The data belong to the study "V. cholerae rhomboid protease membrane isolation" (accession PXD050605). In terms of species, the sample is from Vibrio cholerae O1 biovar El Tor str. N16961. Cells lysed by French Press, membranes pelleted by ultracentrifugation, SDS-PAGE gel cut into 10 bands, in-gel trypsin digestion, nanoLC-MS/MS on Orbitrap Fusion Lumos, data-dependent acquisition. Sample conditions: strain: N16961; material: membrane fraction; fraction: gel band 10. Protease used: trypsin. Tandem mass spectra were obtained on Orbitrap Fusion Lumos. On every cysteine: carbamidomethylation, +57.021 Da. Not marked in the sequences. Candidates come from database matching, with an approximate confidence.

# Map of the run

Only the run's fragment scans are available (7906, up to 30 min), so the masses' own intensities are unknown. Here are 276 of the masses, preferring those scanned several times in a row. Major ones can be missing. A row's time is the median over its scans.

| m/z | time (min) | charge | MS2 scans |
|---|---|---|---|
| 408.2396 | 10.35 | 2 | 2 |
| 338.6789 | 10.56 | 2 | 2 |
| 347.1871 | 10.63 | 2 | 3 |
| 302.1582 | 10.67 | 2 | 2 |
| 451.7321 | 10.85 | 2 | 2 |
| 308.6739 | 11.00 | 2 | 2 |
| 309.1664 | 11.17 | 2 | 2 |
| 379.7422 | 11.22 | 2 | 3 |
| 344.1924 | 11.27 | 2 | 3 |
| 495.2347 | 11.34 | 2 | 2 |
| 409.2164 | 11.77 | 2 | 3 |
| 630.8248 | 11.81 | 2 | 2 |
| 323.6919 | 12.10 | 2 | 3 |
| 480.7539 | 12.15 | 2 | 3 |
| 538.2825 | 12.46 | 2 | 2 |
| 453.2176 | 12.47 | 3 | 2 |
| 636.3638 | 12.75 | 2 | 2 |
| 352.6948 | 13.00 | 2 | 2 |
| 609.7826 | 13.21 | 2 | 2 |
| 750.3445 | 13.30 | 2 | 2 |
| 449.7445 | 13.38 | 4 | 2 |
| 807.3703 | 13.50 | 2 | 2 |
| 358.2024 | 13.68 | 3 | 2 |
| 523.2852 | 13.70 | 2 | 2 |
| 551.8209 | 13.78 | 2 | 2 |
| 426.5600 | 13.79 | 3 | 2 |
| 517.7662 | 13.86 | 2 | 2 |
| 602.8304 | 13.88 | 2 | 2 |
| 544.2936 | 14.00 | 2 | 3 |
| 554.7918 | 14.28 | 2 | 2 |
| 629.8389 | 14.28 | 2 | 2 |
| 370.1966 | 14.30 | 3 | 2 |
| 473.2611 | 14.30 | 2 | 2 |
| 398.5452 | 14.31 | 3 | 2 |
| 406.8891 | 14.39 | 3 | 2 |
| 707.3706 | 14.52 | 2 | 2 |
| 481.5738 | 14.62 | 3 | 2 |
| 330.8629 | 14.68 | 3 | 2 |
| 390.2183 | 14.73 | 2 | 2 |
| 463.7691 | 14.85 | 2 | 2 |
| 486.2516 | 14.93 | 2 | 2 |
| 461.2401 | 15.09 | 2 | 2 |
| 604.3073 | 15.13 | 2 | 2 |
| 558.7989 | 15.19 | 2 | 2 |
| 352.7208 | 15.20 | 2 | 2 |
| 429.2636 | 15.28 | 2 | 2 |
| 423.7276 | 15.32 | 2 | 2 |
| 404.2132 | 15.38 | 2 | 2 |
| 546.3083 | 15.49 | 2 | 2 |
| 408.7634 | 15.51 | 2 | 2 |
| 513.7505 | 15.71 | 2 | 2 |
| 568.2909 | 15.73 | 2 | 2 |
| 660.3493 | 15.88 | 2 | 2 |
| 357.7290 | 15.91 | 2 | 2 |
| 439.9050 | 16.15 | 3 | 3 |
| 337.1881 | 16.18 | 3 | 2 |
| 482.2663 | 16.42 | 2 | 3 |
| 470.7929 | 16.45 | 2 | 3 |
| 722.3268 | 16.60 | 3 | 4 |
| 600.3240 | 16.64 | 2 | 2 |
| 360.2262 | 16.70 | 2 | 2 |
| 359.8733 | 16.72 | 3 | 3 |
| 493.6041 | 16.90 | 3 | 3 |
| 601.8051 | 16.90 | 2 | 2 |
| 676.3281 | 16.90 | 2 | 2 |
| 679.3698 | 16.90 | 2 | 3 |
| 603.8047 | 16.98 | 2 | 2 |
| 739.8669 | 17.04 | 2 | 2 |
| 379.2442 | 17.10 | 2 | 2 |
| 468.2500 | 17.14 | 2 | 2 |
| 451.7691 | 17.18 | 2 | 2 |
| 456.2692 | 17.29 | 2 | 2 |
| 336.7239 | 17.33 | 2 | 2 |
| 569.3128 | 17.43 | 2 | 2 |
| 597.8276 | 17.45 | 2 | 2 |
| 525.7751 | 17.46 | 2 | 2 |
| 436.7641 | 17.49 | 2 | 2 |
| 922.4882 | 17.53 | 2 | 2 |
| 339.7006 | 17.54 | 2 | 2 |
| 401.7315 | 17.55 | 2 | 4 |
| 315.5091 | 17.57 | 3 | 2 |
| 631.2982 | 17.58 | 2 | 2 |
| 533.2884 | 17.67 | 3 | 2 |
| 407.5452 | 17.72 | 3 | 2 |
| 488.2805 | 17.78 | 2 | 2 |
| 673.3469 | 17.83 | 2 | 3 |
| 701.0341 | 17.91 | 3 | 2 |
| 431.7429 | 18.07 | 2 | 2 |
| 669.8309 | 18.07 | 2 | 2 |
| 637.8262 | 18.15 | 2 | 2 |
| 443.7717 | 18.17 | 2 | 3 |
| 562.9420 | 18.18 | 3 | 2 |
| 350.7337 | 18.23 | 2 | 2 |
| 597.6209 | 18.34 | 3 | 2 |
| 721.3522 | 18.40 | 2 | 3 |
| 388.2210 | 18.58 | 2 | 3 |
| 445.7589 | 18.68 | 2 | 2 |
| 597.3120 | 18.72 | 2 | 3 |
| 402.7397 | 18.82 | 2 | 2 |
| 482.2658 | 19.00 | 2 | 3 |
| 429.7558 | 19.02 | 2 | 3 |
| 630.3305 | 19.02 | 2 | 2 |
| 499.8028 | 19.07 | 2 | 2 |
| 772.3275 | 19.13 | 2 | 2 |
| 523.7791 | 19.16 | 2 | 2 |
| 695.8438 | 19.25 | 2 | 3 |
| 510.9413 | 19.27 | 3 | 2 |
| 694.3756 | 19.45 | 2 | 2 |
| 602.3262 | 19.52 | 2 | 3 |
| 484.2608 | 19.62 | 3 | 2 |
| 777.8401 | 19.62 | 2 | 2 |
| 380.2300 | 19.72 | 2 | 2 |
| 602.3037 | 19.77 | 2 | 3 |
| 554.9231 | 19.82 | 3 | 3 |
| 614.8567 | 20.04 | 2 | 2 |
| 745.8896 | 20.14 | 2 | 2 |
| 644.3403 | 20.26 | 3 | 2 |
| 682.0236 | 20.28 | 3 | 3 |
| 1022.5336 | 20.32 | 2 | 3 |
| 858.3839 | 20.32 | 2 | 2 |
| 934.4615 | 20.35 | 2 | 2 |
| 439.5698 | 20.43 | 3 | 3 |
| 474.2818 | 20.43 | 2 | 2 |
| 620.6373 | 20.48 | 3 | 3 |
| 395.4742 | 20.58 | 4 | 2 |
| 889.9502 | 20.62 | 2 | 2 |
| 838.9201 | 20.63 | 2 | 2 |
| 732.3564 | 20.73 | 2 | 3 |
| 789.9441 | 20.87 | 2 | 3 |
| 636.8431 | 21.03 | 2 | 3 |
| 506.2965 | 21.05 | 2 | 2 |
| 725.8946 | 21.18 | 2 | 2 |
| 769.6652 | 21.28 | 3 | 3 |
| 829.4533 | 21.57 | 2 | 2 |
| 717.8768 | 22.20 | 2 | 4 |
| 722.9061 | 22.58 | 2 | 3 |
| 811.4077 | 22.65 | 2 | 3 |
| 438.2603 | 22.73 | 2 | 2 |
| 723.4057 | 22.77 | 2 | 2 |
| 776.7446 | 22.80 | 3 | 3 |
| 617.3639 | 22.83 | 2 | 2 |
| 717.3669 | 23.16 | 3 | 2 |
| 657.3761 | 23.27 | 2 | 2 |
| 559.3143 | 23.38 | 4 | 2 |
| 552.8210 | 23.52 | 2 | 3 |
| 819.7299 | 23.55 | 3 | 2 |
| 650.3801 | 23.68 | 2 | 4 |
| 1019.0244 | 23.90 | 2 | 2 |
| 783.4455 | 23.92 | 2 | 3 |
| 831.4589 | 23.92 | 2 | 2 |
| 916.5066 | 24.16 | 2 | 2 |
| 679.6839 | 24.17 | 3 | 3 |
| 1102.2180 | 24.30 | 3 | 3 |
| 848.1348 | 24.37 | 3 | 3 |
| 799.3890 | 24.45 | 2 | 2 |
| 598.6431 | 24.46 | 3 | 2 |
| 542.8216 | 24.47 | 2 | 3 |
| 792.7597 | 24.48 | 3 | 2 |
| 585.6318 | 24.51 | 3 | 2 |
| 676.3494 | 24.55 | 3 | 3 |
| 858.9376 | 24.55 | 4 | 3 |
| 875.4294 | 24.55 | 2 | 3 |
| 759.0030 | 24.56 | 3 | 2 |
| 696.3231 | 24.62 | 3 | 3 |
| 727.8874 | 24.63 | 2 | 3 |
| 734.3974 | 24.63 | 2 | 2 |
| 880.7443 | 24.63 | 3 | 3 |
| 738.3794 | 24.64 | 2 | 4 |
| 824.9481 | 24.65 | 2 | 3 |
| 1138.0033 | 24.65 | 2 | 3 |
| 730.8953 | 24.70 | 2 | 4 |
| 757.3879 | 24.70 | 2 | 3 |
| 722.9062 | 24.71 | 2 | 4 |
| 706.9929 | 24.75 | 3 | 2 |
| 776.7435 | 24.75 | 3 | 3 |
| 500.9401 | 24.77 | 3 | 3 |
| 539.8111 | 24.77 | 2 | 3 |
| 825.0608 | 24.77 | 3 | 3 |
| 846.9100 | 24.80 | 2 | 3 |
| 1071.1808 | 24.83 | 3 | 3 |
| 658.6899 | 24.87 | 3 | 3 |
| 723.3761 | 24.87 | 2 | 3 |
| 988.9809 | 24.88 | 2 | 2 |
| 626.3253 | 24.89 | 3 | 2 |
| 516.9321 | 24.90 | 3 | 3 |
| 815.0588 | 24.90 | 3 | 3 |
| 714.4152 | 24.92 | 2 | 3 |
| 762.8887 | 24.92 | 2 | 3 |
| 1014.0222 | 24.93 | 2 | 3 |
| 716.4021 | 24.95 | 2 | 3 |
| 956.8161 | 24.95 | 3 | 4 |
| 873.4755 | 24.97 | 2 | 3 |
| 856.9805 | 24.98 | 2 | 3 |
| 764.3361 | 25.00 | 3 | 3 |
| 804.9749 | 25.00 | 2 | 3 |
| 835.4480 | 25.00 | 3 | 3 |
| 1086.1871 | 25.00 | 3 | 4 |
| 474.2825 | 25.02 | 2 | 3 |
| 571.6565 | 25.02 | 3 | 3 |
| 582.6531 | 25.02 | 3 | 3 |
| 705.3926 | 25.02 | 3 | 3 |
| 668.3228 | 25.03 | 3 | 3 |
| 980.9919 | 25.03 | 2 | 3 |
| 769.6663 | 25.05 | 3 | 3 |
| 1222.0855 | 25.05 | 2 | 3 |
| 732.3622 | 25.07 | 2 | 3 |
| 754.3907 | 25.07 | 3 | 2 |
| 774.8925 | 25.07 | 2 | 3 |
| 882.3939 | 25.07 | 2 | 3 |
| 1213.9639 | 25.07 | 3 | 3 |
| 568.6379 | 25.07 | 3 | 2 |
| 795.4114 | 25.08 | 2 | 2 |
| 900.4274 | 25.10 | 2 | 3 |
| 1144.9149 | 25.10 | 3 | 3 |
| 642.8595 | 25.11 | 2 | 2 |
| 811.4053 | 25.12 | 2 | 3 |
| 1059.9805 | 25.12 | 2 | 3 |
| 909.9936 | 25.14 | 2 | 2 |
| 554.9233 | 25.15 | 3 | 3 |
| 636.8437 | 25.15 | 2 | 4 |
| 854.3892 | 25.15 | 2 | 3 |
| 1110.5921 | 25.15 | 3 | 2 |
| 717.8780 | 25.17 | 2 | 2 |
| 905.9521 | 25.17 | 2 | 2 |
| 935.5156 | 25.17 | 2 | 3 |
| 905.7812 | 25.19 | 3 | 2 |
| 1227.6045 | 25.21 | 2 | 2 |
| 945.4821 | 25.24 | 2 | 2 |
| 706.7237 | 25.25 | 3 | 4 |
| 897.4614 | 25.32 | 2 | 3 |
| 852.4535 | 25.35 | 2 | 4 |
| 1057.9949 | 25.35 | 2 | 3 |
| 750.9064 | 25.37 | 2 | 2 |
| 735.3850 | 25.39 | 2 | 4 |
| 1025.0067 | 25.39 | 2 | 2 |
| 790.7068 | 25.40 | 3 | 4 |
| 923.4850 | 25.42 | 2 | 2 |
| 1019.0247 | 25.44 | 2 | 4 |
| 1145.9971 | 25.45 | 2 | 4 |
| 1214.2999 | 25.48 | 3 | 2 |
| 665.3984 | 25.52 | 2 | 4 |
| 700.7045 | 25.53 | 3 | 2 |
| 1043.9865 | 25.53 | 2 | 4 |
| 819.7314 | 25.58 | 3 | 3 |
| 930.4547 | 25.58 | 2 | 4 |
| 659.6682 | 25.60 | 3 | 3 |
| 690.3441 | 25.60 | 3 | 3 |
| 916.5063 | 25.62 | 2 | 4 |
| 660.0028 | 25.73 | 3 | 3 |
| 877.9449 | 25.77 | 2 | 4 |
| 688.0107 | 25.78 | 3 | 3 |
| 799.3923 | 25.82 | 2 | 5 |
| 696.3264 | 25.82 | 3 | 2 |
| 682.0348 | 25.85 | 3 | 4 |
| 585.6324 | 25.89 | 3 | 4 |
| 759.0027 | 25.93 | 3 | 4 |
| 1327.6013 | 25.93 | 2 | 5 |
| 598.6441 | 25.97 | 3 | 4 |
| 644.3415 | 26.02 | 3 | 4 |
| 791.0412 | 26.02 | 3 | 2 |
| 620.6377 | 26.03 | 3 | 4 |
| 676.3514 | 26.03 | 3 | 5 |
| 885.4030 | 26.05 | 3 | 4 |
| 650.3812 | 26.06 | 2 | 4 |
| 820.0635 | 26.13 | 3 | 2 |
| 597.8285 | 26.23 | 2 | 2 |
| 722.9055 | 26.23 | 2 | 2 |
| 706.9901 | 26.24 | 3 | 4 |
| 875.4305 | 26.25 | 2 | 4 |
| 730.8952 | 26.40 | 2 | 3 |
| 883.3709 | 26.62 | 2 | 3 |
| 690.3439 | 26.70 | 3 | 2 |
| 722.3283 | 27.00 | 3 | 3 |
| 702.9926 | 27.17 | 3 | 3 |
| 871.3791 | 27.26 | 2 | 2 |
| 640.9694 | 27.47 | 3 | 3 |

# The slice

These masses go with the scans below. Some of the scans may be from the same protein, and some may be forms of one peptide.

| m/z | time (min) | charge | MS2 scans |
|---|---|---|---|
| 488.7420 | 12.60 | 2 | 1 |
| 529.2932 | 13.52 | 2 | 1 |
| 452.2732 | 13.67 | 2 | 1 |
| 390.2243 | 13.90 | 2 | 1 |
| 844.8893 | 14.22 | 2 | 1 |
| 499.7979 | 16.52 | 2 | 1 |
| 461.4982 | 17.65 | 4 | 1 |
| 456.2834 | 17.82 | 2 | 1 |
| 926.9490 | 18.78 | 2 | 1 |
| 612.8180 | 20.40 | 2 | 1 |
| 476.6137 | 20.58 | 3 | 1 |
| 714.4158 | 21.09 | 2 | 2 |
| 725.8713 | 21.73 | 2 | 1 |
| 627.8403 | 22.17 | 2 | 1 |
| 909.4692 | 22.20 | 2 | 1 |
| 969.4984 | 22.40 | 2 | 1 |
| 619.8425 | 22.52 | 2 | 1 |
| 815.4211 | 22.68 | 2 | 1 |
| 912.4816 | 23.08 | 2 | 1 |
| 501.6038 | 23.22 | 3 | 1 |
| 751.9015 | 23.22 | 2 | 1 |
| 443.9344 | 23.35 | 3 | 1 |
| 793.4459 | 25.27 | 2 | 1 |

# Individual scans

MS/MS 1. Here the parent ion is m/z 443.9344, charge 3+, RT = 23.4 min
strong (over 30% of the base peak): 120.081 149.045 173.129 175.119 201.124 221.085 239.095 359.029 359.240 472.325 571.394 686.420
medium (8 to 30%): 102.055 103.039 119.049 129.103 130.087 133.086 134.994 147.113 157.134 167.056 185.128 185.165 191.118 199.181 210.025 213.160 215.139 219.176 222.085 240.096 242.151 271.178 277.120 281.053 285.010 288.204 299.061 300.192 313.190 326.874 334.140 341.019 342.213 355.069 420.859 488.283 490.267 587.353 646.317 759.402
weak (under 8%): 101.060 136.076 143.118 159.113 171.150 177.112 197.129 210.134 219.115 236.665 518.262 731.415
Putative peptide: LQAFEGIVIAIR
Certainty: 99%
Protein: Large ribosomal subunit protein bL19 (rplS, Q9KUF7)
Peak assignments: 175.119 (y_1); 288.204 (y_2); 359.240 (y_3); 472.325 (y_4); 236.665 (y_4++); 571.394 (y_5); 242.151 (b_2); 313.190 (b_3); 646.317 (b_6); 759.402 (b_7); 271.178 (y_2-NH3); 342.213 (y_3-NH3); 731.415 (a_7); 334.140 (FEG internal); 102.055 (immonium E); 120.081 (immonium F)

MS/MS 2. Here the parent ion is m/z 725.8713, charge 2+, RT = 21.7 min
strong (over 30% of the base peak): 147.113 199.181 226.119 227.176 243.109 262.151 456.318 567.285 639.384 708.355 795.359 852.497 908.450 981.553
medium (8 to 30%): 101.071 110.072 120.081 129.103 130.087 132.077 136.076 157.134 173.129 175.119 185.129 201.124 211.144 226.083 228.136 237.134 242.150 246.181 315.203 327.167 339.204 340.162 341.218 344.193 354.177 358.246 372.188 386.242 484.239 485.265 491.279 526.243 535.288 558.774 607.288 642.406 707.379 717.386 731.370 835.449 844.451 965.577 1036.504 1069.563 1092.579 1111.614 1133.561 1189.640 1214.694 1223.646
Putative peptide: FGIPQISTGDM[+15.9949]LR
Certainty: 99%
Protein: Adenylate kinase (adk, Q9KTB7)
Peak assignments: 175.119 (y_1); 607.288 (y_5); 795.359 (y_7); 908.450 (y_8); 1036.504 (y_9); 1133.561 (y_10); 567.285 (y_10++); 844.451 (b_8); 731.370 (y_7-CH4SO); 1069.563 (y_10-CH4SO); 535.288 (y_10-CH4SO++); 558.774 (y_10-NH3++); 101.071 (immonium Q); 120.081 (immonium F)

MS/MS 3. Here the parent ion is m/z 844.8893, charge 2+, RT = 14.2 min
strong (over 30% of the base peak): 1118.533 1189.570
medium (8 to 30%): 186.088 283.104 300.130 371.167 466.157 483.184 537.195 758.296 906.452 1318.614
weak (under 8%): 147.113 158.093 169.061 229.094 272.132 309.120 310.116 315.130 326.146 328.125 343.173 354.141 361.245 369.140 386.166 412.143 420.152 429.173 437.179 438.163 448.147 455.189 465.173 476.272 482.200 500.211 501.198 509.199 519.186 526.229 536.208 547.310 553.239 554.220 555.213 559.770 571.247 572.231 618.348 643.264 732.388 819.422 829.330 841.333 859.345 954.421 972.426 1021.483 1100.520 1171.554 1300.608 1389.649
Putative peptide: ANNAEAPDSSNAADTLK
Certainty: 99%
Protein: Protein translocase subunit SecE (secE, Q9KV36)
Peak assignments: 147.113 (y_1); 361.245 (y_3); 476.272 (y_4); 547.310 (y_5); 618.348 (y_6); 732.388 (y_7); 819.422 (y_8); 906.452 (y_9); 1021.483 (y_10); 1118.533 (y_11); 559.770 (y_11++); 1189.570 (y_12); 1318.614 (y_13); 1389.649 (y_14); 186.088 (b_2); 300.130 (b_3); 371.167 (b_4); 500.211 (b_5); 571.247 (b_6); 1100.520 (y_11-H2O); 1171.554 (y_12-H2O); 1300.608 (y_13-H2O); 169.061 (b_2-NH3); 283.104 (b_3-NH3); 354.141 (b_4-NH3); 482.200 (b_5-H2O); 483.184 (b_5-NH3); 553.239 (b_6-H2O); 554.220 (b_6-NH3); 158.093 (a_2); 343.173 (a_4); 229.094 (NN internal); 315.130 (NAE internal); 386.166 (NAEA internal); 429.173 (NNAE internal); 501.198 (PDSSN internal); 572.231 (PDSSNA internal)

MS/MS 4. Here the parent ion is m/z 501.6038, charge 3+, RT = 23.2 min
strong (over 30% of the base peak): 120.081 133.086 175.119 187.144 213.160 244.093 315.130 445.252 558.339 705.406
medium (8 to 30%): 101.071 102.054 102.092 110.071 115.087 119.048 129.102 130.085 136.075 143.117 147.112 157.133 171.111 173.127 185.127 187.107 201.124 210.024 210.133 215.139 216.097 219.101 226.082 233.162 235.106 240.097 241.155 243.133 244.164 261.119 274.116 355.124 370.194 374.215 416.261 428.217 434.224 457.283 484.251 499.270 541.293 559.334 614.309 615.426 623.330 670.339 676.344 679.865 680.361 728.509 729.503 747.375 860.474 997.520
Putative peptide: NEAILEQFIAQAR
Certainty: 99%
Protein: Hemolysin, putative (VC_0578, Q9KUE3)
Peak assignments: 175.119 (y_1); 374.215 (y_3); 445.252 (y_4); 558.339 (y_5); 705.406 (y_6); 244.093 (b_2); 315.130 (b_3); 428.217 (b_4); 541.293 (b_5); 670.339 (b_6); 226.082 (b_2-H2O); 216.097 (a_2); 101.071 (immonium Q); 102.054 (immonium E); 120.081 (immonium F)

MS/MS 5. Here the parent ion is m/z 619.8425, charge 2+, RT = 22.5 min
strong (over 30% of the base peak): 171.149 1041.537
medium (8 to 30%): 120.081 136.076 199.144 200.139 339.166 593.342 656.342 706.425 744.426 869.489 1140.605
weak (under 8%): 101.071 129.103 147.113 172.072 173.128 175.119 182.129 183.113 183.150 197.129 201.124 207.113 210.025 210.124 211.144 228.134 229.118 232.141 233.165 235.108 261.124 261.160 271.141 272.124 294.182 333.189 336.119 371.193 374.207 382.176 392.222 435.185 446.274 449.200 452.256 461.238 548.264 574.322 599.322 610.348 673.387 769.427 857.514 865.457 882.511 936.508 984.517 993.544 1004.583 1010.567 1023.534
Putative peptide: AYFLAVINEAK
Certainty: 90%
Protein: Lipoprotein (VC_0973, Q9KTC9)
Peak assignments: 147.113 (y_1); 461.238 (y_4); 574.322 (y_5); 673.387 (y_6); 744.426 (y_7); 857.514 (y_8); 1004.583 (y_9); 235.108 (b_2); 382.176 (b_3); 129.103 (y_1-H2O); 200.139 (y_2-H2O); 201.124 (y_2-NH3); 207.113 (a_2); 120.081 (immonium F); 136.076 (immonium Y)
Apparently also in the isolation window: VVGDYLFLTGR (2+), giving 175.119 (y_1); 199.144 (b_2); 232.141 (y_2); 333.189 (y_3); 371.193 (b_4); 446.274 (y_4); 593.342 (y_5); 706.425 (y_6); 869.489 (y_7); 984.517 (y_8); 1041.537 (y_9); 1140.605 (y_10)

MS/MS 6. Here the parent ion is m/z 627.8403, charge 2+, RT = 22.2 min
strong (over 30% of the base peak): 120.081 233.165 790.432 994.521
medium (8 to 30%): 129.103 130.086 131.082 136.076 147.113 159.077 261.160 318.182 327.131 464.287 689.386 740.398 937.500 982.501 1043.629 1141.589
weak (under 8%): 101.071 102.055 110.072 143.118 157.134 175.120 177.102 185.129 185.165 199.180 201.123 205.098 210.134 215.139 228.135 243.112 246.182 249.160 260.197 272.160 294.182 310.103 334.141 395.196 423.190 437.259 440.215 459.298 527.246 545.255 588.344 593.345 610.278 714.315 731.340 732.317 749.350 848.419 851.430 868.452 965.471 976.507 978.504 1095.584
Putative peptide: LFGFTTENVVK
Certainty: 99%
Protein: Transketolase 1 (tkt1, Q9KUP2) (or a close relative)
Peak assignments: 147.113 (y_1); 246.182 (y_2); 459.298 (y_4); 689.386 (y_6); 790.432 (y_7); 937.500 (y_8); 994.521 (y_9); 1141.589 (y_10); 261.160 (b_2); 318.182 (b_3); 129.103 (y_1-H2O); 130.086 (y_1-NH3); 976.507 (y_9-H2O); 233.165 (a_2); 177.102 (FG-CO internal); 205.098 (FG internal); 102.055 (immonium E); 120.081 (immonium F)

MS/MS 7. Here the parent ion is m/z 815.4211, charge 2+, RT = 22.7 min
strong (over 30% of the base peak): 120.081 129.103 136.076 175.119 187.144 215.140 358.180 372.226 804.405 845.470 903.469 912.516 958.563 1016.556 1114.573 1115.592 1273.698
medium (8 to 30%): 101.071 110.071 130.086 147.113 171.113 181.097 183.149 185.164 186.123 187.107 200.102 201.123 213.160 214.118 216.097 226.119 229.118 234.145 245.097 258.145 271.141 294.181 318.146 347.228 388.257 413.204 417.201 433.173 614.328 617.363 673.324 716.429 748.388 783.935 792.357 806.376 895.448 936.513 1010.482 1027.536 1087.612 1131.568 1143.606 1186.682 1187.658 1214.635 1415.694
Putative peptide: TLSDVSDPLEIVADR
Certainty: 90%
Protein: Cell division protein ZapE (zapE, Q9KUF3)
Peak assignments: 175.119 (y_1); 912.516 (y_8); 1027.536 (y_9); 1114.573 (y_10); 1415.694 (y_13); 215.140 (b_2); 417.201 (b_4); 187.144 (a_2); 413.204 (SDPL internal)
Apparently also in the isolation window: M[+15.9949]PISDIIEVGNVISK (2+), giving 147.113 (y_1); 234.145 (y_2); 245.097 (b_2); 347.228 (y_3); 358.180 (b_3); 617.363 (y_6); 673.324 (b_6); 716.429 (y_7); 845.470 (y_8); 958.563 (y_9); 1273.698 (y_12)

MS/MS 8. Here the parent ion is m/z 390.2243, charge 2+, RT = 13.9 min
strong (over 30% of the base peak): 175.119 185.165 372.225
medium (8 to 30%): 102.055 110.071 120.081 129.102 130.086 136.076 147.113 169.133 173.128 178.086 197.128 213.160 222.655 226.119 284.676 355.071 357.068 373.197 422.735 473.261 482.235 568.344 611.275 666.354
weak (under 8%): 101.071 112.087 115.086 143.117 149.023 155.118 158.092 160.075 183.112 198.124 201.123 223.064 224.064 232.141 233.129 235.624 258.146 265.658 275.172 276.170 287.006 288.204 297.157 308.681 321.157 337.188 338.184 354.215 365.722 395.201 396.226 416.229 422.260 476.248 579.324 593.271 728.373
Putative peptide: ISAVAYR
Certainty: 35%
Protein: Hemolysin, putative (VC_0578, Q9KUE3), if the peptide is right
Peak assignments: 175.119 (y_1); 338.184 (y_2); 579.324 (y_5); 666.354 (y_6); 201.123 (b_2); 158.092 (y_1-NH3); 321.157 (y_2-NH3); 183.112 (b_2-H2O); 173.128 (a_2); 112.087 (immonium R-NH3); 136.076 (immonium Y)

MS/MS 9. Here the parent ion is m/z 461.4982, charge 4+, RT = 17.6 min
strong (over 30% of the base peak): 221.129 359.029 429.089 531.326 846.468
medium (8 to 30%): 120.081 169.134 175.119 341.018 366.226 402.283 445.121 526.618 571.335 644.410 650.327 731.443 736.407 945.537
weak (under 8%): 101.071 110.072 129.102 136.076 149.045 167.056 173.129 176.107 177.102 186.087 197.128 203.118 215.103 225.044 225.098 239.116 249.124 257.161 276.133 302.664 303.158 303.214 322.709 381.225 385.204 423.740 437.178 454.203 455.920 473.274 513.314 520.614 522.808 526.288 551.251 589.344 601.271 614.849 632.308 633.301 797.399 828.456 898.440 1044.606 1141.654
Putative peptide: TFQTHSPVVDSIEVKR
Certainty: 99%
Protein: Large ribosomal subunit protein bL19 (rplS, Q9KUF7)
Peak assignments: 175.119 (y_1); 303.214 (y_2); 402.283 (y_3); 531.326 (y_4); 644.410 (y_5); 322.709 (y_5++); 731.443 (y_6); 366.226 (y_6++); 846.468 (y_7); 423.740 (y_7++); 945.537 (y_8); 473.274 (y_8++); 1044.606 (y_9); 522.808 (y_9++); 1141.654 (y_10); 571.335 (y_10++); 381.225 (y_10+++); 614.849 (y_11++); 455.920 (y_12+++); 249.124 (b_2); 898.440 (b_8); 513.314 (y_4-H2O); 257.161 (y_4-H2O++); 828.456 (y_7-H2O); 221.129 (a_2); 169.134 (PV-CO internal); 197.128 (PV internal); 215.103 (VD internal); 225.098 (HS internal); 239.116 (TH internal); 276.133 (FQ internal); 454.203 (QTHS internal); 101.071 (immonium Q); 110.072 (immonium H); 120.081 (immonium F)

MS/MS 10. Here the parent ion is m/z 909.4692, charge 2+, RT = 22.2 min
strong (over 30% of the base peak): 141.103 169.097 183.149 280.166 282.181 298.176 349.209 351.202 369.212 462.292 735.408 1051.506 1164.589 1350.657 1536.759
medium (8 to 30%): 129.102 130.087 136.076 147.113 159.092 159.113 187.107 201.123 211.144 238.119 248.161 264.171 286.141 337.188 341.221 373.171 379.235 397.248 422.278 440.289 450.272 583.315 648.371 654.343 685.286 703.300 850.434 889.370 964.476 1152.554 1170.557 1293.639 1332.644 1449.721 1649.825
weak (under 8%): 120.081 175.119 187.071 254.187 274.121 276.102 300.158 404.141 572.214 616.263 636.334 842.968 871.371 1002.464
Putative peptide: APLSVGEISNDSWITTK
Certainty: 99%
Protein: Hemolysin, putative (VC_0578, Q9KUE3)
Peak assignments: 147.113 (y_1); 248.161 (y_2); 349.209 (y_3); 462.292 (y_4); 648.371 (y_5); 735.408 (y_6); 850.434 (y_7); 964.476 (y_8); 1051.506 (y_9); 1164.589 (y_10); 1293.639 (y_11); 1350.657 (y_12); 1449.721 (y_13); 1536.759 (y_14); 1649.825 (y_15); 169.097 (b_2); 282.181 (b_3); 369.212 (b_4); 654.343 (b_7); 1170.557 (b_12); 129.102 (y_1-H2O); 130.087 (y_1-NH3); 1332.644 (y_12-H2O); 264.171 (b_3-H2O); 351.202 (b_4-H2O); 450.272 (b_5-H2O); 636.334 (b_7-H2O); 1152.554 (b_12-H2O); 141.103 (a_2); 254.187 (a_3); 341.221 (a_4); 159.113 (SV-CO internal); 183.149 (PL-CO internal); 187.071 (GE internal); 187.107 (SV internal); 201.123 (LS internal); 211.144 (PL internal); 274.121 (SW internal); 280.166 (PLS-H2O internal); 286.141 (VGE internal); 298.176 (PLS internal); 300.158 (GEI internal); 373.171 (SVGE internal); 397.248 (PLSV internal); 404.141 (SNDS internal); 159.092 (immonium W)

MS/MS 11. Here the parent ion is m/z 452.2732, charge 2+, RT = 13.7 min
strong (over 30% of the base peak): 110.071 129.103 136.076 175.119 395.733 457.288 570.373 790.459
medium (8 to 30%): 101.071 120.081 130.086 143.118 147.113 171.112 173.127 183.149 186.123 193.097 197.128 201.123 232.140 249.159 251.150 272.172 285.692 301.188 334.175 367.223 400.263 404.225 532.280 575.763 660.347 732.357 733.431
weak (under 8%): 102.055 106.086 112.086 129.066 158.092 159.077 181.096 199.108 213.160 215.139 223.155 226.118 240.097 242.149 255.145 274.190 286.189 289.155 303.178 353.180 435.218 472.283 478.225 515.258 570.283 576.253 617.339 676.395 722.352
Putative peptide: LGYIGKPR
Certainty: 99%
Protein: Inner membrane protein (VC_0153, Q9KVJ1)
Peak assignments: 175.119 (y_1); 272.172 (y_2); 400.263 (y_3); 457.288 (y_4); 570.373 (y_5); 285.692 (y_5++); 733.431 (y_6); 367.223 (y_6++); 790.459 (y_7); 395.733 (y_7++); 171.112 (b_2); 334.175 (b_3); 158.092 (y_1-NH3); 255.145 (y_2-NH3); 143.118 (a_2); 186.123 (GK internal); 112.086 (immonium R-NH3); 136.076 (immonium Y)

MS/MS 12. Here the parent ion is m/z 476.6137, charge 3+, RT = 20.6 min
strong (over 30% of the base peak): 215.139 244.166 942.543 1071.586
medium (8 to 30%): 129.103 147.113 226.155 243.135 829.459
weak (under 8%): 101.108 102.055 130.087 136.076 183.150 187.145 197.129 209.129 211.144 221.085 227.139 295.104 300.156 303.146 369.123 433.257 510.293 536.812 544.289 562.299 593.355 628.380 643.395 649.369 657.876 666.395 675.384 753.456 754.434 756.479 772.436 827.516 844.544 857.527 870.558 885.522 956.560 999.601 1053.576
Putative peptide: IEIYRPLLADPK
Certainty: 99%
Protein: UPF0125 protein VC_0850 (VC_0850, P0C6P8)
Peak assignments: 147.113 (y_1); 244.166 (y_2); 753.456 (y_7); 536.812 (y_9++); 593.355 (y_10++); 657.876 (y_11++); 243.135 (b_2); 675.384 (b_5); 772.436 (b_6); 885.522 (b_7); 129.103 (y_1-H2O); 130.087 (y_1-NH3); 226.155 (y_2-H2O); 227.139 (y_2-NH3); 649.369 (y_11-NH3++); 754.434 (b_6-H2O); 215.139 (a_2); 857.527 (a_7); 183.150 (PL-CO internal); 211.144 (PL internal); 300.156 (LAD internal); 433.257 (IYR internal); 510.293 (PLLAD internal); 562.299 (EIYR internal); 101.108 (immonium K); 102.055 (immonium E); 136.076 (immonium Y)

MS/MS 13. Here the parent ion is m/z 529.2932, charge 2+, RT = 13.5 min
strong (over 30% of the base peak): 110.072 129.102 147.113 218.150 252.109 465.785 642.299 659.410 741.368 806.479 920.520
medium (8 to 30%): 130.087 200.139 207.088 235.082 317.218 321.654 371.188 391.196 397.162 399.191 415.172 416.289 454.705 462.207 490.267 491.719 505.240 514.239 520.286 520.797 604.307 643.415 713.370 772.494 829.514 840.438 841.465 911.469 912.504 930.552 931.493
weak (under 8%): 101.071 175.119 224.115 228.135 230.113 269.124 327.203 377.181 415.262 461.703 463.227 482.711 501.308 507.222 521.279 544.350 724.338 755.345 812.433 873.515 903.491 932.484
Putative peptide: HNYVQVVAK
Certainty: 99%
Protein: Lipoprotein (VC_0973, Q9KTC9)
Peak assignments: 147.113 (y_1); 218.150 (y_2); 317.218 (y_3); 416.289 (y_4); 544.350 (y_5); 643.415 (y_6); 806.479 (y_7); 920.520 (y_8); 252.109 (b_2); 415.172 (b_3); 514.239 (b_4); 642.299 (b_5); 321.654 (b_5++); 741.368 (b_6); 371.188 (b_6++); 840.438 (b_7); 911.469 (b_8); 129.102 (y_1-H2O); 130.087 (y_1-NH3); 200.139 (y_2-H2O); 903.491 (y_8-NH3); 235.082 (b_2-NH3); 397.162 (b_3-H2O); 724.338 (b_6-NH3); 224.115 (a_2); 713.370 (a_6); 520.286 (p-H2O++); 228.135 (VQ internal); 327.203 (VQV internal); 377.181 (NYV internal); 391.196 (YVQ internal); 490.267 (YVQV internal); 505.240 (NYVQ internal); 101.071 (immonium Q); 110.072 (immonium H)

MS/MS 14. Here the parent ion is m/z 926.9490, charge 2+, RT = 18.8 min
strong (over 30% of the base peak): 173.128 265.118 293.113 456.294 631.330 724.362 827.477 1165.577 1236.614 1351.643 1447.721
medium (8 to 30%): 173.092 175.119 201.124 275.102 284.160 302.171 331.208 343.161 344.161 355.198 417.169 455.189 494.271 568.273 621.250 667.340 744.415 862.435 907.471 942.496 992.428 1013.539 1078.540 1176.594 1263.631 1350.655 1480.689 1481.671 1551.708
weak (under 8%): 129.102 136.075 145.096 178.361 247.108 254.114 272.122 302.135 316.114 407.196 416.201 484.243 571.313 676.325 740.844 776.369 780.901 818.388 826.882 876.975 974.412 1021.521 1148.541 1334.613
Putative peptide: SLTAEDASGNYIHYGVR
Certainty: 99%
Protein: Transketolase 1 (tkt1, Q9KUP2) (or a close relative)
Peak assignments: 175.119 (y_1); 331.208 (y_3); 494.271 (y_4); 631.330 (y_5); 744.415 (y_6); 907.471 (y_7); 1021.521 (y_8); 1078.540 (y_9); 1165.577 (y_10); 1236.614 (y_11); 1351.643 (y_12); 676.325 (y_12++); 1480.689 (y_13); 740.844 (y_13++); 1551.708 (y_14); 776.369 (y_14++); 826.882 (y_15++); 201.124 (b_2); 302.171 (b_3); 1148.541 (y_10-NH3); 1334.613 (y_12-NH3); 284.160 (b_3-H2O); 355.198 (b_4-H2O); 484.243 (b_5-H2O); 173.128 (a_2); 145.096 (TA-CO internal); 173.092 (TA internal); 302.135 (TAE internal); 316.114 (AED internal); 136.075 (immonium Y)

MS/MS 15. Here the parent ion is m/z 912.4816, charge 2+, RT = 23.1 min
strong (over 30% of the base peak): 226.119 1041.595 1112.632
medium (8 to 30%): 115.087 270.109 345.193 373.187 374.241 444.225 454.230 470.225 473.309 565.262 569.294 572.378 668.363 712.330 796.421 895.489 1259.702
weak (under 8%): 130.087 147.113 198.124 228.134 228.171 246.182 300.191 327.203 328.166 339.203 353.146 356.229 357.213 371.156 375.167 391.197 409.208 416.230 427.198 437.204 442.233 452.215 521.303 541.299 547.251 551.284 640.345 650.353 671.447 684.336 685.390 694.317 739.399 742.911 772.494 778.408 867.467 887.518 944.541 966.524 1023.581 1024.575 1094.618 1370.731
Putative peptide: [-17.0265]-QDLPQFAPGDTVVVQVK
Certainty: 99%
Protein: Large ribosomal subunit protein bL19 (rplS, Q9KUF7)
Peak assignments: 147.113 (y_1); 246.182 (y_2); 374.241 (y_3); 473.309 (y_4); 572.378 (y_5); 671.447 (y_6); 772.494 (y_7); 887.518 (y_8); 944.541 (y_9); 1041.595 (y_10); 521.303 (y_10++); 1112.632 (y_11); 1259.702 (y_12); 742.911 (y_14++); 437.204 (b_4); 565.262 (b_5); 712.330 (b_6); 130.087 (y_1-NH3); 228.171 (y_2-H2O); 356.229 (y_3-H2O); 357.213 (y_3-NH3); 1023.581 (y_10-H2O); 1024.575 (y_10-NH3); 1094.618 (y_11-H2O); 1370.731 (y_13-NH3); 547.251 (b_5-H2O); 694.317 (b_6-H2O); 409.208 (a_4); 684.336 (a_6); 198.124 (PQ-CO internal); 226.119 (PQ internal); 228.134 (VQ internal); 270.109 (PGD internal); 300.191 (TVV internal); 327.203 (VVQ internal); 339.203 (LPQ internal); 371.156 (PGDT internal); 373.187 (PQF internal); 444.225 (PQFA internal); 454.230 (DLPQ internal); 470.225 (PGDTV internal); 569.294 (PGDTVV internal)

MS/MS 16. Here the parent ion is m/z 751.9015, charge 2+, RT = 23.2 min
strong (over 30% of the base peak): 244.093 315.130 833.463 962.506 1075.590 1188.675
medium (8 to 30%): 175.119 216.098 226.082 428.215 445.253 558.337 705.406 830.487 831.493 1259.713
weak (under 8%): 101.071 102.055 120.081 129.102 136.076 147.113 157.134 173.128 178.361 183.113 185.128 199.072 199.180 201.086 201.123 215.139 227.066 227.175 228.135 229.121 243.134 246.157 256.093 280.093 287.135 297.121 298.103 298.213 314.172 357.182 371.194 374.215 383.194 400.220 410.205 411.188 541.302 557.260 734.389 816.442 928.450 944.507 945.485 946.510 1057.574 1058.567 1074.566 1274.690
The same neutral mass as scan 4, at another charge and at about the same time. The peaks in common include that scan's b_3, b_4, b_5, y_1, y_3, y_4, y_5 and y_6.
Putative peptide: NEAILEQFIAQAR
Certainty: 99%
Protein: Hemolysin, putative (VC_0578, Q9KUE3)
Peak assignments: 175.119 (y_1); 246.157 (y_2); 374.215 (y_3); 445.253 (y_4); 558.337 (y_5); 705.406 (y_6); 833.463 (y_7); 962.506 (y_8); 1075.590 (y_9); 1188.675 (y_10); 1259.713 (y_11); 244.093 (b_2); 315.130 (b_3); 428.215 (b_4); 541.302 (b_5); 816.442 (y_7-NH3); 1057.574 (y_9-H2O); 226.082 (b_2-H2O); 227.066 (b_2-NH3); 297.121 (b_3-H2O); 298.103 (b_3-NH3); 410.205 (b_4-H2O); 411.188 (b_4-NH3); 928.450 (b_8-NH3); 216.098 (a_2); 287.135 (a_3); 400.220 (a_4); 157.134 (AI-CO internal); 185.128 (AI internal); 199.180 (IL-CO internal); 201.086 (EA internal); 215.139 (LE-CO internal); 227.175 (IL internal); 243.134 (LE internal); 298.213 (AIL internal); 314.172 (EAI internal); 371.194 (LEQ internal); 101.071 (immonium Q); 102.055 (immonium E); 120.081 (immonium F)

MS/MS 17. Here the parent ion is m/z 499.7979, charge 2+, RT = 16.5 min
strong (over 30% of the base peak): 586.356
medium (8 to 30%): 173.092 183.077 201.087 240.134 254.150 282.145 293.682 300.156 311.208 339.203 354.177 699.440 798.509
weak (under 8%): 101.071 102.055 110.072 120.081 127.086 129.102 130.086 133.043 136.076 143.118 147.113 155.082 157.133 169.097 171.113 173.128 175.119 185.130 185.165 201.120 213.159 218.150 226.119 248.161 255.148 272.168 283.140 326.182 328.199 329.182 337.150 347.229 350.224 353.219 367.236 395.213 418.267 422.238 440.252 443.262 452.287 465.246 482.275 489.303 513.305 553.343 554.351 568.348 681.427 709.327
Putative peptide: EAVLPAAVTK
Certainty: 99%
Protein: Transketolase 1 (tkt1, Q9KUP2) (or a close relative)
Peak assignments: 147.113 (y_1); 248.161 (y_2); 347.229 (y_3); 418.267 (y_4); 489.303 (y_5); 586.356 (y_6); 293.682 (y_6++); 699.440 (y_7); 350.224 (y_7++); 798.509 (y_8); 201.087 (b_2); 300.156 (b_3); 129.102 (y_1-H2O); 130.086 (y_1-NH3); 568.348 (y_6-H2O); 681.427 (y_7-H2O); 183.077 (b_2-H2O); 282.145 (b_3-H2O); 102.055 (a_1); 173.092 (a_2); 143.118 (AV-CO internal); 169.097 (PA internal); 171.113 (AV internal); 185.165 (VL-CO internal); 213.159 (VL internal); 240.134 (PAA internal); 339.203 (PAAV internal); 353.219 (LPAA internal); 440.252 (PAAVT internal)

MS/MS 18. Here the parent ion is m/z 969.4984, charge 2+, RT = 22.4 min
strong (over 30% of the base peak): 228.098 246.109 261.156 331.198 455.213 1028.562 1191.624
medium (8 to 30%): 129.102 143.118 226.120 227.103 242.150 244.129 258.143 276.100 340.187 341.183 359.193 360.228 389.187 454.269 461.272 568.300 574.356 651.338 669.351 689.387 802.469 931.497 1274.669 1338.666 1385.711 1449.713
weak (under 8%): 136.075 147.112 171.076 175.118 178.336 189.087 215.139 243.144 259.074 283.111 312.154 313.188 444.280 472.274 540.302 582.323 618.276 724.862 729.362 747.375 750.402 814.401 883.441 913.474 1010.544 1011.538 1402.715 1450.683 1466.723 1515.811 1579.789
Putative peptide: TSGILQM[+15.9949]YPEIDLTVNK
Certainty: 99%
Protein: UPF0125 protein VC_0850 (VC_0850, P0C6P8)
Peak assignments: 147.112 (y_1); 261.156 (y_2); 360.228 (y_3); 461.272 (y_4); 574.356 (y_5); 689.387 (y_6); 802.469 (y_7); 931.497 (y_8); 1028.562 (y_9); 1191.624 (y_10); 1338.666 (y_11); 1466.723 (y_12); 1579.789 (y_13); 189.087 (b_2); 246.109 (b_3); 359.193 (b_4); 472.274 (b_5); 747.375 (b_7); 129.102 (y_1-H2O); 243.144 (y_2-H2O); 244.129 (y_2-NH3); 1010.544 (y_9-H2O); 1011.538 (y_9-NH3); 1274.669 (y_11-CH4SO); 1402.715 (y_12-CH4SO); 1449.713 (y_12-NH3); 724.862 (y_12-H2O++); 1515.811 (y_13-CH4SO); 171.076 (b_2-H2O); 228.098 (b_3-H2O); 341.183 (b_4-H2O); 454.269 (b_5-H2O); 582.323 (b_6-H2O); 729.362 (b_7-H2O); 331.198 (a_4); 444.280 (a_5); 215.139 (LT internal); 227.103 (PE internal); 242.150 (LQ internal); 258.143 (SGI internal); 276.100 (QM[+15.9949] internal); 340.187 (PEI internal); 389.187 (LQM[+15.9949] internal); 455.213 (PEID internal); 568.300 (PEIDL internal); 136.075 (immonium Y)

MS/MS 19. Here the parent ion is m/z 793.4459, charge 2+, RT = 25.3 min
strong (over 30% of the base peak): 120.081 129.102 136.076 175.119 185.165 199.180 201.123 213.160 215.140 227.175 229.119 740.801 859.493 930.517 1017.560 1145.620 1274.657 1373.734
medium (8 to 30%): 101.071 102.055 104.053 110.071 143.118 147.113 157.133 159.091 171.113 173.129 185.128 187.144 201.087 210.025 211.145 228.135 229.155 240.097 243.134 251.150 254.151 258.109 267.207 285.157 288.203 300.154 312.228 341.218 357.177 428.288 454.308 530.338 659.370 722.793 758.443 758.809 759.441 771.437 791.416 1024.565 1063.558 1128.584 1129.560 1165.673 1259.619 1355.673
Putative peptide: LVVEQSATVEEIIR
Certainty: 99%
Protein: UPF0125 protein VC_0850 (VC_0850, P0C6P8)
Peak assignments: 175.119 (y_1); 288.203 (y_2); 530.338 (y_4); 659.370 (y_5); 758.443 (y_6); 859.493 (y_7); 930.517 (y_8); 1017.560 (y_9); 1145.620 (y_10); 1274.657 (y_11); 1373.734 (y_12); 213.160 (b_2); 312.228 (b_3); 1128.584 (y_10-NH3); 185.165 (a_2); 357.177 (VEQ internal); 101.071 (immonium Q); 102.055 (immonium E)

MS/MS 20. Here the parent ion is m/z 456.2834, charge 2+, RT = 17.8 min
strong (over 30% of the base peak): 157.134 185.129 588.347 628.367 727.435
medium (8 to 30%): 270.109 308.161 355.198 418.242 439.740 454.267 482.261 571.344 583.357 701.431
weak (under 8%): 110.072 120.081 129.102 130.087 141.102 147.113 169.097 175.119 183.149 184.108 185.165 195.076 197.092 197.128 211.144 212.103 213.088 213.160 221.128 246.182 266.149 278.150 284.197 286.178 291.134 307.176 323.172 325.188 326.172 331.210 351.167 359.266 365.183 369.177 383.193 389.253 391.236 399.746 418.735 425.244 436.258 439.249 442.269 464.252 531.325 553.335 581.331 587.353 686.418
Putative peptide: AIVGPDIVK
Certainty: 99%
Protein: Lipoprotein (VC_0973, Q9KTC9)
Peak assignments: 147.113 (y_1); 246.182 (y_2); 359.266 (y_3); 571.344 (y_5); 286.178 (y_5++); 628.367 (y_6); 727.435 (y_7); 185.129 (b_2); 284.197 (b_3); 129.102 (y_1-H2O); 130.087 (y_1-NH3); 553.335 (y_5-H2O); 157.134 (a_2); 185.165 (IV-CO internal); 213.088 (PD internal); 213.160 (IV internal); 270.109 (GPD internal); 326.172 (PDI internal); 369.177 (VGPD internal); 383.193 (GPDI internal)
Apparently also in the isolation window: NPLGLSGVR (2+), giving 175.119 (y_1); 212.103 (b_2); 325.188 (b_3); 331.210 (y_3); 418.242 (y_4); 531.325 (y_5); 588.347 (y_6); 701.431 (y_7)

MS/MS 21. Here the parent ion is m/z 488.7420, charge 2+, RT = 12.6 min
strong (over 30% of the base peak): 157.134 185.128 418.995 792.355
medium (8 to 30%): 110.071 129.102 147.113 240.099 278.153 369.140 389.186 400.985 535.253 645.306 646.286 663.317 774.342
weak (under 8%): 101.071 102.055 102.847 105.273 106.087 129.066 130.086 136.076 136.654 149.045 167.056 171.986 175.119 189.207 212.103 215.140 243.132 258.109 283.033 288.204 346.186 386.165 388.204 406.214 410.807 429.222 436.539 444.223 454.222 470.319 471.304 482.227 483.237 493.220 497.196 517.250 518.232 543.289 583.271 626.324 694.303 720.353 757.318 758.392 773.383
Putative peptide: ALEQEQMK
Certainty: 99%
Protein: Large ribosomal subunit protein bL19 (rplS, Q9KUF7)
Peak assignments: 147.113 (y_1); 278.153 (y_2); 406.214 (y_3); 535.253 (y_4); 663.317 (y_5); 792.355 (y_6); 185.128 (b_2); 129.102 (y_1-H2O); 130.086 (y_1-NH3); 388.204 (y_3-H2O); 389.186 (y_3-NH3); 517.250 (y_4-H2O); 518.232 (y_4-NH3); 645.306 (y_5-H2O); 646.286 (y_5-NH3); 774.342 (y_6-H2O); 444.223 (y_7-H2O++); 157.134 (a_2); 215.140 (LE-CO internal); 240.099 (EQ-H2O internal); 243.132 (LE internal); 258.109 (EQ internal); 386.165 (QEQ internal); 101.071 (immonium Q); 102.055 (immonium E)

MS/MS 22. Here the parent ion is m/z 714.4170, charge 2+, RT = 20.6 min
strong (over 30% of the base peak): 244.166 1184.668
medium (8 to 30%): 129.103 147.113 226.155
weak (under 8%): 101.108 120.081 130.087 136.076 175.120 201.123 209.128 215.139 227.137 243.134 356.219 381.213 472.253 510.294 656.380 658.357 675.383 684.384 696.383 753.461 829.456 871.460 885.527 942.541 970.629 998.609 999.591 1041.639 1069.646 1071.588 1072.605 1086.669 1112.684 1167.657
The same neutral mass as scan 12, at another charge and at about the same time. The peaks in common include scan 12's b_2, b_5, b_7, y_1, y_2 and y_7.
Putative peptide: IEIYRPLLADPK
Certainty: 99%
Protein: UPF0125 protein VC_0850 (VC_0850, P0C6P8)
Peak assignments: 147.113 (y_1); 244.166 (y_2); 753.461 (y_7); 1072.605 (y_9); 243.134 (b_2); 356.219 (b_3); 675.383 (b_5); 885.527 (b_7); 998.609 (b_8); 1069.646 (b_9); 1184.668 (b_10); 129.103 (y_1-H2O); 130.087 (y_1-NH3); 226.155 (y_2-H2O); 227.137 (y_2-NH3); 658.357 (b_5-NH3); 1167.657 (b_10-NH3); 215.139 (a_2); 510.294 (PLLAD internal); 101.108 (immonium K); 136.076 (immonium Y)

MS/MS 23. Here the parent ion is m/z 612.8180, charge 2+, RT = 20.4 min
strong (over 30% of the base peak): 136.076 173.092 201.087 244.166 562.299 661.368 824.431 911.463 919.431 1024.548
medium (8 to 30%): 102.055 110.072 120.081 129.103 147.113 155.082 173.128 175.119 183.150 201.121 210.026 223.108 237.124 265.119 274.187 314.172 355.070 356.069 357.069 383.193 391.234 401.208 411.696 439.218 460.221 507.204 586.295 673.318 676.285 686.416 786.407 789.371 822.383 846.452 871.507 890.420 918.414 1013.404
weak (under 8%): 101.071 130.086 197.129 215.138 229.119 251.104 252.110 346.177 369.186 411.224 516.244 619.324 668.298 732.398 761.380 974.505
Putative peptide: AELSYVGNFPK
Certainty: 99%
Protein: Lipoprotein (VC_0973, Q9KTC9)
Peak assignments: 147.113 (y_1); 244.166 (y_2); 391.234 (y_3); 562.299 (y_5); 661.368 (y_6); 824.431 (y_7); 911.463 (y_8); 1024.548 (y_9); 201.087 (b_2); 314.172 (b_3); 401.208 (b_4); 129.103 (y_1-H2O); 130.086 (y_1-NH3); 383.193 (b_4-H2O); 173.092 (a_2); 223.108 (SY-CO internal); 251.104 (SY internal); 102.055 (immonium E); 120.081 (immonium F); 136.076 (immonium Y)

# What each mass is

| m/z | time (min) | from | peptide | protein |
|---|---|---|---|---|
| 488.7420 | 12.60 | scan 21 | ALEQEQMK | rplS |
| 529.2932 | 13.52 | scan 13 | HNYVQVVAK | Lipoprotein (Q9KTC9) |
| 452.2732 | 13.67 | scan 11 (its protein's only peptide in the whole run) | LGYIGKPR | Inner membrane protein (Q9KVJ1) (rests on one peptide) |
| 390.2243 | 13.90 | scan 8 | ISAVAYR (only a guess) | Hemolysin, putative (Q9KUE3), if the peptide is right |
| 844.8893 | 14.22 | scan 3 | ANNAEAPDSSNAADTLK | secE |
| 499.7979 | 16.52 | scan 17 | EAVLPAAVTK | tkt1 (or a close relative) |
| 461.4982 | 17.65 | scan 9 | TFQTHSPVVDSIEVKR | rplS |
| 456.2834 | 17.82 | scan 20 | AIVGPDIVK | Lipoprotein (Q9KTC9) |
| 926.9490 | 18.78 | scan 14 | SLTAEDASGNYIHYGVR | tkt1 (or a close relative) |
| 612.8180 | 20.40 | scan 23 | AELSYVGNFPK | Lipoprotein (Q9KTC9) |
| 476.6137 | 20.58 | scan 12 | IEIYRPLLADPK | VC_0850 |
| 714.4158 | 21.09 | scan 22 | IEIYRPLLADPK | VC_0850 |
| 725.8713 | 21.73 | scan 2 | FGIPQISTGDM[+15.9949]LR | adk |
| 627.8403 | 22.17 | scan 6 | LFGFTTENVVK | tkt1 (or a close relative) |
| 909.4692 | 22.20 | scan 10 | APLSVGEISNDSWITTK | Hemolysin, putative (Q9KUE3) |
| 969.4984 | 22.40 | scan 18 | TSGILQM[+15.9949]YPEIDLTVNK | VC_0850 |
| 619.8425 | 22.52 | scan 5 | AYFLAVINEAK | Lipoprotein (Q9KTC9) |
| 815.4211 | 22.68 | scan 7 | TLSDVSDPLEIVADR | zapE |
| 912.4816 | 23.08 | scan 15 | [-17.0265]-QDLPQFAPGDTVVVQVK | rplS |
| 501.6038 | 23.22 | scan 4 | NEAILEQFIAQAR | Hemolysin, putative (Q9KUE3) |
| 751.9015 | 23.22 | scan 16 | NEAILEQFIAQAR | Hemolysin, putative (Q9KUE3) |
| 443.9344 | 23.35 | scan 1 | LQAFEGIVIAIR | rplS |
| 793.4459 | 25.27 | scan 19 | LVVEQSATVEEIIR | VC_0850 |

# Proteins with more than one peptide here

- Scans 1, 9, 15 and 21: 4 peptides of Large ribosomal subunit protein bL19 (rplS, Q9KUF7). These scans cover residues 7-31, 40-51 and 73-88 of its 117 residues.
- Scans 4, 10 and 16: 2 peptides of Hemolysin, putative (VC_0578, Q9KUE3). These scans cover residues 85-97 and 113-129 of its 189 residues. Scan 8 may belong here too.
- Scans 5, 13, 20 and 23: 4 peptides of Lipoprotein (VC_0973, Q9KTC9). These scans cover residues 40-48, 56-75 and 168-178 of its 271 residues.
- Scans 6, 14 and 17: 3 peptides of Transketolase 1 (tkt1, Q9KUP2). These scans cover residues 395-411, 599-608 and 648-658 of its 665 residues. Each could also come from a close relative.
- Scans 12, 18, 19 and 22: 3 peptides of UPF0125 protein VC_0850 (VC_0850, P0C6P8). These scans cover residues 23-53 and 73-84 of its 101 residues.